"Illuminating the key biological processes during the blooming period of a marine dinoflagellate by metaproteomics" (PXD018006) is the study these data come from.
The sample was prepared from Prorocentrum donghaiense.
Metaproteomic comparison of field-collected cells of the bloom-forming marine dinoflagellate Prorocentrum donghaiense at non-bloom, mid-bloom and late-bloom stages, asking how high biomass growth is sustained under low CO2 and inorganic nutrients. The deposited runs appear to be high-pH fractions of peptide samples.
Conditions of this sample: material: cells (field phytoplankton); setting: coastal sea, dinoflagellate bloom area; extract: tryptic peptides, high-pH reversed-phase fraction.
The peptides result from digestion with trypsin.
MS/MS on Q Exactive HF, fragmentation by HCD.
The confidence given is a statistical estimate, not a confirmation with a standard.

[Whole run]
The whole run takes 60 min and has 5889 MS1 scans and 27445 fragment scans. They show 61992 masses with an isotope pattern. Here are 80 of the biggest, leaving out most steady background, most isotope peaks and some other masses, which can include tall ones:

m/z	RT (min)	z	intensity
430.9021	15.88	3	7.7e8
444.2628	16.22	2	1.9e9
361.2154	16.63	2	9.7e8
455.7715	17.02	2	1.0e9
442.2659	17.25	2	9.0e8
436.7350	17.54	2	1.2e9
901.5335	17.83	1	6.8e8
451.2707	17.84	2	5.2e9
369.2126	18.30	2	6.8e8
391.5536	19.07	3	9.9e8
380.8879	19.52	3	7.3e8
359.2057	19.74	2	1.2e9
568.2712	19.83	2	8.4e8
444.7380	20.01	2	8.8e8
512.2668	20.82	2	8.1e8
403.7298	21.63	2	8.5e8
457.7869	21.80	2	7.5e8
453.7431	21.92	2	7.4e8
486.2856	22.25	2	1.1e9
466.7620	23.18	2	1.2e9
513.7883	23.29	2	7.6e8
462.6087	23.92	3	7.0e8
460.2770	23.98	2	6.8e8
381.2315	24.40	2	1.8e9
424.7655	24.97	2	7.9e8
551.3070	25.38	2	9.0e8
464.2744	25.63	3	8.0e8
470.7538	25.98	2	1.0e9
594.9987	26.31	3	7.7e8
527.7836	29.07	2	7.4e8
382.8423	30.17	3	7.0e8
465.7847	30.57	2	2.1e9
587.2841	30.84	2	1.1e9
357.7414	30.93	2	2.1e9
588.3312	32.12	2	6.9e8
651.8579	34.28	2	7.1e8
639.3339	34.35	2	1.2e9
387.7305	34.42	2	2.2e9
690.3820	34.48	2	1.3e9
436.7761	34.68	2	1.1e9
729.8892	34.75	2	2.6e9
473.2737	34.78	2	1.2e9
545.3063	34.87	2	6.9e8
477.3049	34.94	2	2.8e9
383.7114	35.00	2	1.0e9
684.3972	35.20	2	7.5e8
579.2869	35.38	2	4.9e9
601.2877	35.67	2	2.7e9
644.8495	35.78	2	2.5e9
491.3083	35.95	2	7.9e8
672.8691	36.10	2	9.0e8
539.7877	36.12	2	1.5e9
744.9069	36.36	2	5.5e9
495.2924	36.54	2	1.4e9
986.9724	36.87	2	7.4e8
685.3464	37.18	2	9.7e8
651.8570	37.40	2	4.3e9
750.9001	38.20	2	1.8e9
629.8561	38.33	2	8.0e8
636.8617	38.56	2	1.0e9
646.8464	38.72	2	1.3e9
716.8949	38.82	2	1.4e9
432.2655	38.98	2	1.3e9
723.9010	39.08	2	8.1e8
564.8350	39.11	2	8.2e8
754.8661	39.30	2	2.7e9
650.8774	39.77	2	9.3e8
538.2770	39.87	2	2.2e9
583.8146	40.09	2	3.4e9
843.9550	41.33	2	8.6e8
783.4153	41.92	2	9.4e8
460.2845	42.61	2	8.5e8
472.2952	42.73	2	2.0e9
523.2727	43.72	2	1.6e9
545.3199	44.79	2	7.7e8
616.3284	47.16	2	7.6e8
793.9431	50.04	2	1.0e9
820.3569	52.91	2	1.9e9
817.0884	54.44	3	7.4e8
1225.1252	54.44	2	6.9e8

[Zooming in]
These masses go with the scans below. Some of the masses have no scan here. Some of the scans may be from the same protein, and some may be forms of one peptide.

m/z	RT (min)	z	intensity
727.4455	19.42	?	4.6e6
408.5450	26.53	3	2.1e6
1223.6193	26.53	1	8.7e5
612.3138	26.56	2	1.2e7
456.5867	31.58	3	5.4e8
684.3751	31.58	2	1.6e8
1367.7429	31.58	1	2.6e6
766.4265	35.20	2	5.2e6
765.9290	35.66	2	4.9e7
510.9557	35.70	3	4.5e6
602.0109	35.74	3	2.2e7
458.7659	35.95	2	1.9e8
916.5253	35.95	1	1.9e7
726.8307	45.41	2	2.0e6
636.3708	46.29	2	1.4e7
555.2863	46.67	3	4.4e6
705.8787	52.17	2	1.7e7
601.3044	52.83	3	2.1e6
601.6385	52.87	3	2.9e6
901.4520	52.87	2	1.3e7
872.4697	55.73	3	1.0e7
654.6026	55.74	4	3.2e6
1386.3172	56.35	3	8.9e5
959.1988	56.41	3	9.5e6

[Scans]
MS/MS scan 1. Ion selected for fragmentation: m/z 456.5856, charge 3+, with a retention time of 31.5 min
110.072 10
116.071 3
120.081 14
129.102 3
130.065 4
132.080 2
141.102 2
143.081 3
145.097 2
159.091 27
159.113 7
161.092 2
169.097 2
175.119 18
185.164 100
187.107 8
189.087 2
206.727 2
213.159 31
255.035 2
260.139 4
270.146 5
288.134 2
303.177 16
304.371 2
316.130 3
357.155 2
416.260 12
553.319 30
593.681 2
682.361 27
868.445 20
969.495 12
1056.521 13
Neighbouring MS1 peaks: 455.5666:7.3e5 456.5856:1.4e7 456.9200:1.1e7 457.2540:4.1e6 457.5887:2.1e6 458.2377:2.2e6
Peak annotations:
175.119 → y1
303.177 → y2
416.260 → y3
553.319 → y4
682.361 → y5
868.445 → y6
969.495 → y7
1056.521 → y8
213.159 → b2
185.164 → a2
159.113 → int VS-CO
161.092 → int ST-CO
169.097 → int VS-H2O
187.107 → int VS
189.087 → int ST
260.139 → int TW-CO
288.134 → int TW
316.130 → int WE
110.072 → H immonium
159.091 → W immonium
Proposed peptides:
1. VLVSTWEHIQR | very strong, 99%
From: isocitrate lyase (PCOR1329_LOCUS45473, A0ABN9U5Q3, Prorocentrum cordatum)

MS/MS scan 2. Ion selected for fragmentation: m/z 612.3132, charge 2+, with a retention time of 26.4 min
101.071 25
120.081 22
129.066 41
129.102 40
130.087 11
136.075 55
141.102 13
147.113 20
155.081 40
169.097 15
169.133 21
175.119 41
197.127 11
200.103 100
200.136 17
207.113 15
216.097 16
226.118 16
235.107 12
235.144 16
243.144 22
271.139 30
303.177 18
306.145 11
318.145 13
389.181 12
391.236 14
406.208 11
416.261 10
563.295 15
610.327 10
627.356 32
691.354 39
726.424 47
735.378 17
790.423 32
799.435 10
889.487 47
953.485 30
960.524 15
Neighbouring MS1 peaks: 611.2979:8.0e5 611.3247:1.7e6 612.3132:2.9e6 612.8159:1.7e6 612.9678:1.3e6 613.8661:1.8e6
Peak annotations:
175.119 → y1
303.177 → y2
416.261 → y3
563.295 → y4
691.354 → y5
790.423 → y6
953.485 → y7
129.066 → b2
200.103 → b3
271.139 → b4
627.356 → y5-CH4SO
726.424 → y6-CH4SO
889.487 → y7-CH4SO
960.524 → y8-CH4SO
101.071 → a2
243.144 → a4
207.113 → int AY-CO
235.107 → int AY
306.145 → int AAY
136.075 → Y immonium
Proposed peptides:
1. GAAAYVQM(+15.99)IQR | very strong, 99%
From: isocitrate lyase (PCOR1329_LOCUS45473, A0ABN9U5Q3, Prorocentrum cordatum)

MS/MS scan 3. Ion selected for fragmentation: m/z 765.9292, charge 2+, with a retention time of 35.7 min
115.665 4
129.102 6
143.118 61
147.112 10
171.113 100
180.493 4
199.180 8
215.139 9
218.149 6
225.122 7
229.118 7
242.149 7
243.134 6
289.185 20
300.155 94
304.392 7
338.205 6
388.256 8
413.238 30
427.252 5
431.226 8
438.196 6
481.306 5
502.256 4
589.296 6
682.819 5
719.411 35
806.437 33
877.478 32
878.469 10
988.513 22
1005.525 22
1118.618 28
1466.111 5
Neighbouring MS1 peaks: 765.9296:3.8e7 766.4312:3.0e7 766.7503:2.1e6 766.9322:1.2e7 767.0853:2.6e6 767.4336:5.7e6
Peak annotations:
147.112 → y1
218.149 → y2
289.185 → y3
388.256 → y4
719.411 → y7
806.437 → y8
877.478 → y9
1005.525 → y10
1118.618 → y11
171.113 → b2
300.155 → b3
413.238 → b4
129.102 → y1-H2O
988.513 → y10-NH3
143.118 → a2
215.139 → int EL-CO
225.122 → int EL-H2O
229.118 → int VE
242.149 → int LQ
243.134 → int EL
431.226 → int PAYV
Proposed peptides:
1. AVELLQASPAYVAAK | very strong, 99%
From: Uncharacterized protein (PCOR1329_LOCUS12969, A0ABN9QNJ2, Prorocentrum cordatum)

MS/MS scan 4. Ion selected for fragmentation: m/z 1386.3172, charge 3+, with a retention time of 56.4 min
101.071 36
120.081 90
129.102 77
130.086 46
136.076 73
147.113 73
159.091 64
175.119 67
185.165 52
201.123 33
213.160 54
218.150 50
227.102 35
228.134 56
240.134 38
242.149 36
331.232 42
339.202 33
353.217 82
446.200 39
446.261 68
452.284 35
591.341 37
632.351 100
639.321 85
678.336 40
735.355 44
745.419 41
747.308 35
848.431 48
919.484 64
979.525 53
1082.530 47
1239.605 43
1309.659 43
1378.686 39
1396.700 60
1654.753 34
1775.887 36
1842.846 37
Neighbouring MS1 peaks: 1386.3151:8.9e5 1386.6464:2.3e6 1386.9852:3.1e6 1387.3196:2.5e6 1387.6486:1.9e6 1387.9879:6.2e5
Peak annotations:
147.113 → y1
218.150 → y2
331.232 → y3
446.261 → y4
632.351 → y5
745.419 → y6
979.525 → y8
1239.605 → y10
1654.753 → y14
1842.846 → y16
242.149 → b3
339.202 → b4
735.355 → b7
848.431 → b8
919.484 → b9
1082.530 → b10
1309.659 → b12
1396.700 → b13
129.102 → y1-H2O
130.086 → y1-NH3
201.123 → y2-NH3
1378.686 → b13-H2O
228.134 → int NL
446.200 → int PSFN
678.336 → int PHQMLA
747.308 → int PSFNWD
101.071 → Q immonium
120.081 → F immonium
136.076 → Y immonium
159.091 → W immonium
Proposed peptides:
1. AAVPHQMLAYNLSPSFNWDTAGMTDAQMESFIWDLAK | very strong, 99%
From: isocitrate lyase (PCOR1329_LOCUS45473, A0ABN9U5Q3, Prorocentrum cordatum)

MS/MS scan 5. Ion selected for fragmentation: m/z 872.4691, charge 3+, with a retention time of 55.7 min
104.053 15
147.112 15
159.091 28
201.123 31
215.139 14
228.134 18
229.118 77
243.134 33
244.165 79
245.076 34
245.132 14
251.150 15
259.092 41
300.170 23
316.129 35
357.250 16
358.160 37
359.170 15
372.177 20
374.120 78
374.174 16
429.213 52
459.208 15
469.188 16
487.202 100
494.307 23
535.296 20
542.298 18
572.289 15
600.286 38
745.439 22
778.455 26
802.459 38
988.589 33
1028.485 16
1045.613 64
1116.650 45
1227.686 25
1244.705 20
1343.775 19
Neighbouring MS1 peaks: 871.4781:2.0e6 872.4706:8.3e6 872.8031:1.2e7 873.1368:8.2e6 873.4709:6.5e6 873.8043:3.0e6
Peak annotations: no ion series assigned
Proposed peptides: no peptide assigned

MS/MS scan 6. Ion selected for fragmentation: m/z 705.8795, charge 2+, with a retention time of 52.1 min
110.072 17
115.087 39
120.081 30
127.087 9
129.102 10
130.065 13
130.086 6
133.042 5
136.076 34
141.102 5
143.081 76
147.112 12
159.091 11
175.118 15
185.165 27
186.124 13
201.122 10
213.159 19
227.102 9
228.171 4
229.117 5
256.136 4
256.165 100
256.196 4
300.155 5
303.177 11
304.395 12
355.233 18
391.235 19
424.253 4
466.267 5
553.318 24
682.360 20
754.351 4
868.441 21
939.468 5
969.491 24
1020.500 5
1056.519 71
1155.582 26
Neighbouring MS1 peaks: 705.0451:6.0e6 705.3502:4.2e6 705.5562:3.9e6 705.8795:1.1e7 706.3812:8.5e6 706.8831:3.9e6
Against scan 1, this peptide measures about 43.01 Da heavier. Shared peaks include scan 1's y1, y2, y4, y5, y6, y7 and y8. Shifted by that mass: scan 1's b2 to 256.165.
Peak annotations:
175.118 → y1
303.177 → y2
553.318 → y4
682.360 → y5
868.441 → y6
969.491 → y7
1056.519 → y8
1155.582 → y9
143.081 → b1
256.165 → b2
355.233 → b3
424.253 → b4-H2O
115.087 → a1
228.171 → a2
185.165 → int LV-CO
213.159 → int LV
110.072 → H immonium
159.091 → W immonium
Proposed peptides:
1. (+43.01)-VLVSTWEHIQR | strong, 90%
From: isocitrate lyase (PCOR1329_LOCUS45473, A0ABN9U5Q3, Prorocentrum cordatum)

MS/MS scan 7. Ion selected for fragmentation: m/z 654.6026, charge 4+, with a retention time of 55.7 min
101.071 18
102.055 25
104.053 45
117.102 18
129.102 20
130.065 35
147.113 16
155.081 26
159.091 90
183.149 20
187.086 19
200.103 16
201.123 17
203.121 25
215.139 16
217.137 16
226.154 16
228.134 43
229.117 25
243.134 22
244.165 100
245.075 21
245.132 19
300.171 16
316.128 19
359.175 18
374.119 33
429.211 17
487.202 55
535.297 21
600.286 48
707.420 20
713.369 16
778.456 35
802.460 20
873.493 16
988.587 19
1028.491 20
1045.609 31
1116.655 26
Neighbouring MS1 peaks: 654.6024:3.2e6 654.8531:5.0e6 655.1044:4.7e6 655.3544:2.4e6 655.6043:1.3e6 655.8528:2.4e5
Peak annotations: no ion series assigned
Proposed peptides: no confident match

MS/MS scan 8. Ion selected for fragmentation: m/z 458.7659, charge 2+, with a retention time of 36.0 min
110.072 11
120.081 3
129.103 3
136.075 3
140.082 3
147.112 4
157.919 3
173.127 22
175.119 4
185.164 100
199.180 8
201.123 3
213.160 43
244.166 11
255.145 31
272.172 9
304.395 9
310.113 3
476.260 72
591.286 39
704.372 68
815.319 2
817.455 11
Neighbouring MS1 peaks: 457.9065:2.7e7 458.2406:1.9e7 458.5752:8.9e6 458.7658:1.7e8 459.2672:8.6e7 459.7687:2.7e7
Peak annotations:
175.119 → y1
272.172 → y2
476.260 → y4
591.286 → y5
704.372 → y6
817.455 → y7
213.160 → b2
255.145 → y2-NH3
185.164 → a2
120.081 → F immonium
Proposed peptides:
1. VLLDFGPR | strong, 95%
From: Uncharacterized protein (PCOR1329_LOCUS79483, A0ABN9XSX3, Prorocentrum cordatum)

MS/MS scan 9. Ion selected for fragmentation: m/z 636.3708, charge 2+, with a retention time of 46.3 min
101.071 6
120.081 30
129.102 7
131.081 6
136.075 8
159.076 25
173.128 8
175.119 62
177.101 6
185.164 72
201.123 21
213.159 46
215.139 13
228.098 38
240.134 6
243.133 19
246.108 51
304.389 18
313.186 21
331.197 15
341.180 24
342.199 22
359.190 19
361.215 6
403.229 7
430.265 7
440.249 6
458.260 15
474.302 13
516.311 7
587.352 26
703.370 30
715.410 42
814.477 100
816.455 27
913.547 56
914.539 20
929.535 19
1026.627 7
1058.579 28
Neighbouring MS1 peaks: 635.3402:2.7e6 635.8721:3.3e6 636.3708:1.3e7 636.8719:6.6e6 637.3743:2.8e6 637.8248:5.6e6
Peak annotations: no ion series assigned
Proposed peptides: no confident match

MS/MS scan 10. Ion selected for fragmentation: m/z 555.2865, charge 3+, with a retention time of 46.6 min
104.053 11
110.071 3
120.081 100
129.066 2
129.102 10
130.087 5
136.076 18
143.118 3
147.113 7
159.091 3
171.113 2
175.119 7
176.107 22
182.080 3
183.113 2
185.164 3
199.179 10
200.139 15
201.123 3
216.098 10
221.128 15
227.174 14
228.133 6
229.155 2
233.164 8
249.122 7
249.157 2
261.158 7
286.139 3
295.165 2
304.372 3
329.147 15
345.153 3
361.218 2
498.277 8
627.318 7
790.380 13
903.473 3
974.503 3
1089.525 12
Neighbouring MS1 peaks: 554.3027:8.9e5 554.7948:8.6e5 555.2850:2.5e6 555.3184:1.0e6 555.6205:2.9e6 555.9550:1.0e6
Peak annotations:
175.119 → y1
361.218 → y3
498.277 → y4
627.318 → y5
790.380 → y6
903.473 → y7
974.503 → y8
1089.525 → y9
249.122 → b2
345.153 → b3-H2O
221.128 → a2
200.139 → int NL-CO
216.098 → int TN
228.133 → int NL
286.139 → int VDA
110.071 → H immonium
120.081 → F immonium
136.076 → Y immonium
Proposed peptides:
1. FTNLVDALYEHSVR | very strong, 99%
From: Uncharacterized protein (PCOR1329_LOCUS10143, A0ABN9QDD5, Prorocentrum cordatum)

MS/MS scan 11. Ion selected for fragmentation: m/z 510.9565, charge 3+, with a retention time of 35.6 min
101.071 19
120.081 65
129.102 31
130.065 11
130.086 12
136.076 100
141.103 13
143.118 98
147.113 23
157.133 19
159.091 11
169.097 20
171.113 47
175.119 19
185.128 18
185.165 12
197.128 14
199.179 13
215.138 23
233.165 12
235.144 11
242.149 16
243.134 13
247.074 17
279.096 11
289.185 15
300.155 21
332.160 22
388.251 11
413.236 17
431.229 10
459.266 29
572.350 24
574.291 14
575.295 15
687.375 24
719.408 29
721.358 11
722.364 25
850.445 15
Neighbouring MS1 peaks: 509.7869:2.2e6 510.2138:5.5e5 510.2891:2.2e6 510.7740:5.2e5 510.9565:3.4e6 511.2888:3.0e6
Same neutral mass as scan 3, at another charge and at about the same time. Shared peaks include scan 3's b2, b3, b4, y1, y3, y4 and y7.
Peak annotations:
147.113 → y1
289.185 → y3
388.251 → y4
719.408 → y7
171.113 → b2
300.155 → b3
413.236 → b4
129.102 → y1-H2O
130.086 → y1-NH3
143.118 → a2
242.149 → int VAA
332.160 → int PAY
431.229 → int PAYV
101.071 → Q immonium
136.076 → Y immonium
Proposed peptides:
1. AVELLQASPAYVAAK | very strong, 99%
From: Uncharacterized protein (PCOR1329_LOCUS12969, A0ABN9QNJ2, Prorocentrum cordatum)

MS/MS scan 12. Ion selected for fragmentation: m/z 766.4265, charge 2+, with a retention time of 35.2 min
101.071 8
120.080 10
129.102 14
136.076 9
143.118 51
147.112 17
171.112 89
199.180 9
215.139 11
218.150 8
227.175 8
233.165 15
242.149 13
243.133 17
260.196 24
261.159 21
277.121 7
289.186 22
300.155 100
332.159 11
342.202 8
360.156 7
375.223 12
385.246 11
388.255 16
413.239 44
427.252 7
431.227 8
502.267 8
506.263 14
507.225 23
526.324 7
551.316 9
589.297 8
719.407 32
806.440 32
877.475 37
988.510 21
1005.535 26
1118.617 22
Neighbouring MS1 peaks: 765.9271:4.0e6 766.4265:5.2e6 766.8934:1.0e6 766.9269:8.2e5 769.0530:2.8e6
Peak annotations:
147.112 → y1
218.150 → y2
289.186 → y3
388.255 → y4
551.316 → y5
719.407 → y7
806.440 → y8
877.475 → y9
1005.535 → y10
1118.617 → y11
171.112 → b2
300.155 → b3
413.239 → b4
526.324 → b5
129.102 → y1-H2O
988.510 → y10-NH3
143.118 → a2
385.246 → a4
199.180 → int LL-CO
215.139 → int EL-CO
227.175 → int LL
242.149 → int LQ
243.133 → int EL
332.159 → int PAY
342.202 → int VEL
431.227 → int PAYV
502.267 → int PAYVA
101.071 → Q immonium
136.076 → Y immonium
Proposed peptides:
1. AVELLQASPAYVAAK selected as M+1 | strong, 90%
From: Uncharacterized protein (PCOR1329_LOCUS12969, A0ABN9QNJ2, Prorocentrum cordatum)

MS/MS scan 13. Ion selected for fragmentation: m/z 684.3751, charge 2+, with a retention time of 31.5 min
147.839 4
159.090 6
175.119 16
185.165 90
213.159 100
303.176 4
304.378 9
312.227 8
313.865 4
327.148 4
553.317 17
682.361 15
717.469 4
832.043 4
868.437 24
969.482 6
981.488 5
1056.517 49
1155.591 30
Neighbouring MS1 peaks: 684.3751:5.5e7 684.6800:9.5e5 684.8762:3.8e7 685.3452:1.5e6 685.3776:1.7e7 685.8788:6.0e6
Same neutral mass as scan 1, at another charge and at about the same time. Recurring here: scan 1's b2, y1, y2, y4, y5, y6, y7 and y8.
Peak annotations:
175.119 → y1
303.176 → y2
553.317 → y4
682.361 → y5
868.437 → y6
969.482 → y7
1056.517 → y8
1155.591 → y9
213.159 → b2
312.227 → b3
185.165 → a2
159.090 → W immonium
Proposed peptides:
1. VLVSTWEHIQR | very strong, 99%
From: isocitrate lyase (PCOR1329_LOCUS45473, A0ABN9U5Q3, Prorocentrum cordatum)

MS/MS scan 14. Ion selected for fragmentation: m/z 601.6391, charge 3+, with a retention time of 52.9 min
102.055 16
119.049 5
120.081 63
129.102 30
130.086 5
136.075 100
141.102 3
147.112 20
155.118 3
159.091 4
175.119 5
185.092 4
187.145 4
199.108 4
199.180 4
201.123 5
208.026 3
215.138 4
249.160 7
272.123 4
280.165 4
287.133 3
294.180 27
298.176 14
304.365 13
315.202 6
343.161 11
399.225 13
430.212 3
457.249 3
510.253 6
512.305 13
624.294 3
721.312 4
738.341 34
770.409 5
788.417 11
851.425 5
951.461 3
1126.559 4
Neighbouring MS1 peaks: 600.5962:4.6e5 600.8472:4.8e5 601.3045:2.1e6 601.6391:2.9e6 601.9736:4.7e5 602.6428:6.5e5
Peak annotations:
147.112 → y1
294.180 → y2
510.253 → y4
624.294 → y5
738.341 → y6
851.425 → y7
199.108 → b2
399.225 → b4
512.305 → b5
788.417 → b7
129.102 → y1-H2O
130.086 → y1-NH3
721.312 → y6-NH3
770.409 → b7-H2O
185.092 → int PS
201.123 → int SL
280.165 → int PSL-H2O
298.176 → int PSL
102.055 → E immonium
120.081 → F immonium
136.075 → Y immonium
Proposed peptides:
1. TPSLIFEYINNTDFK selected as M+1 | very strong, 99%
From: non-specific serine/threonine protein kinase (PCOR1329_LOCUS83824, A0ABN9YCI4, Prorocentrum cordatum)

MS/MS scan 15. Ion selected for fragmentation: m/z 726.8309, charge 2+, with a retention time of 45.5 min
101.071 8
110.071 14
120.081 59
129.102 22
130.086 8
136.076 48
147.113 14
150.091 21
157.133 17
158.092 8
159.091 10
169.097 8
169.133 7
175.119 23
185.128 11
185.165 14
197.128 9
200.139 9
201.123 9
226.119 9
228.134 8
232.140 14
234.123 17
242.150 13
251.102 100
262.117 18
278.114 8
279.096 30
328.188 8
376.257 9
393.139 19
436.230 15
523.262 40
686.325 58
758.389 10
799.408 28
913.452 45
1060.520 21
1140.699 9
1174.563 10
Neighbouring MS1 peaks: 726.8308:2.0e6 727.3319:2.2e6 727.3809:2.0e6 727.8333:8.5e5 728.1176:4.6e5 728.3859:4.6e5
Peak annotations: no ion series assigned
Proposed peptides: no reliable match

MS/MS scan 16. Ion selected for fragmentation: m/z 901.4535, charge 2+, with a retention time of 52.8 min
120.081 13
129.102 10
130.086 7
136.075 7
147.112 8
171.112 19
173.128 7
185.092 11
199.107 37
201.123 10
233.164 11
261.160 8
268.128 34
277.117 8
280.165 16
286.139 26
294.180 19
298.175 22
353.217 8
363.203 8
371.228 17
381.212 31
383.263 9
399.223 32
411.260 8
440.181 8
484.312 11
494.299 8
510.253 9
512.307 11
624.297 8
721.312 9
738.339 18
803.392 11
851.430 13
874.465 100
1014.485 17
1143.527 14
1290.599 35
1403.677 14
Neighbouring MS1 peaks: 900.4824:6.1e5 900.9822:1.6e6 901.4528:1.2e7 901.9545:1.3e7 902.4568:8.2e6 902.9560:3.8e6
Peak annotations:
147.112 → y1
294.180 → y2
510.253 → y4
624.297 → y5
738.339 → y6
851.430 → y7
1014.485 → y8
1143.527 → y9
1290.599 → y10
1403.677 → y11
199.107 → b2
286.139 → b3
399.223 → b4
512.307 → b5
129.102 → y1-H2O
130.086 → y1-NH3
721.312 → y6-NH3
268.128 → b3-H2O
381.212 → b4-H2O
494.299 → b5-H2O
171.112 → a2
371.228 → a4
484.312 → a5
173.128 → int SL-CO
185.092 → int PS
201.123 → int SL
233.164 → int IF-CO
261.160 → int IF
277.117 → int FE
280.165 → int PSL-H2O
298.175 → int PSL
411.260 → int PSLI
440.181 → int FEY
120.081 → F immonium
136.075 → Y immonium
Proposed peptides:
1. TPSLIFEYINNTDFK | very strong, 99%
From: non-specific serine/threonine protein kinase (PCOR1329_LOCUS83824, A0ABN9YCI4, Prorocentrum cordatum)

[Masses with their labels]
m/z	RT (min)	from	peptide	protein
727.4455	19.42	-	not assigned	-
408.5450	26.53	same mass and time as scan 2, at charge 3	GAAAYVQM(+15.99)IQR	isocitrate lyase (A0ABN9U5Q3)
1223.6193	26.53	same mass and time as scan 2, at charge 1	GAAAYVQM(+15.99)IQR	isocitrate lyase (A0ABN9U5Q3)
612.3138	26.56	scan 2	GAAAYVQM(+15.99)IQR	isocitrate lyase (A0ABN9U5Q3)
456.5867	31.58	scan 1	VLVSTWEHIQR	isocitrate lyase (A0ABN9U5Q3)
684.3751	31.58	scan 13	VLVSTWEHIQR	isocitrate lyase (A0ABN9U5Q3)
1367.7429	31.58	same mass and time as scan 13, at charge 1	VLVSTWEHIQR	isocitrate lyase (A0ABN9U5Q3)
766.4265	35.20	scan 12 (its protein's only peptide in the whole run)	AVELLQASPAYVAAK selected as M+1	Uncharacterized protein (A0ABN9QNJ2) (rests on one peptide)
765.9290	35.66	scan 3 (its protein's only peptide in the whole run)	AVELLQASPAYVAAK	Uncharacterized protein (A0ABN9QNJ2) (rests on one peptide)
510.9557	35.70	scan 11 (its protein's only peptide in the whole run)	AVELLQASPAYVAAK	Uncharacterized protein (A0ABN9QNJ2) (rests on one peptide)
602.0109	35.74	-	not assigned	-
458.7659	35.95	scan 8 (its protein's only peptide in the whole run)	VLLDFGPR	Uncharacterized protein (A0ABN9XSX3) (rests on one peptide)
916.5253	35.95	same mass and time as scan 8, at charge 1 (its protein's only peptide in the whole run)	VLLDFGPR	Uncharacterized protein (A0ABN9XSX3) (rests on one peptide)
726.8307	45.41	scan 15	not assigned	-
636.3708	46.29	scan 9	not assigned	-
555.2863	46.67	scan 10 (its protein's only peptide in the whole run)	FTNLVDALYEHSVR	Uncharacterized protein (A0ABN9QDD5) (rests on one peptide)
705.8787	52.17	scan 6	(+43.01)-VLVSTWEHIQR	isocitrate lyase (A0ABN9U5Q3)
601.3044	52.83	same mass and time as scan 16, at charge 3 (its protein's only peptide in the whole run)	TPSLIFEYINNTDFK	non-specific serine/threonine protein kinase (A0ABN9YCI4) (rests on one peptide)
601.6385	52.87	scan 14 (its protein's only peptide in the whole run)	TPSLIFEYINNTDFK selected as M+1	non-specific serine/threonine protein kinase (A0ABN9YCI4) (rests on one peptide)
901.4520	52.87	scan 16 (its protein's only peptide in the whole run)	TPSLIFEYINNTDFK	non-specific serine/threonine protein kinase (A0ABN9YCI4) (rests on one peptide)
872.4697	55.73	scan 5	not assigned	-
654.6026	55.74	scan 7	not assigned	-
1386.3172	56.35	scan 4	AAVPHQMLAYNLSPSFNWDTAGMTDAQMESFIWDLAK	isocitrate lyase (A0ABN9U5Q3)
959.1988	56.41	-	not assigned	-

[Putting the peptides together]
- Scans 1, 2, 4, 6 and 13: 3 peptides of isocitrate lyase (PCOR1329_LOCUS45473, A0ABN9U5Q3, Prorocentrum cordatum). These scans cover residues 238-248, 421-457 and 488-498 of its 860 residues.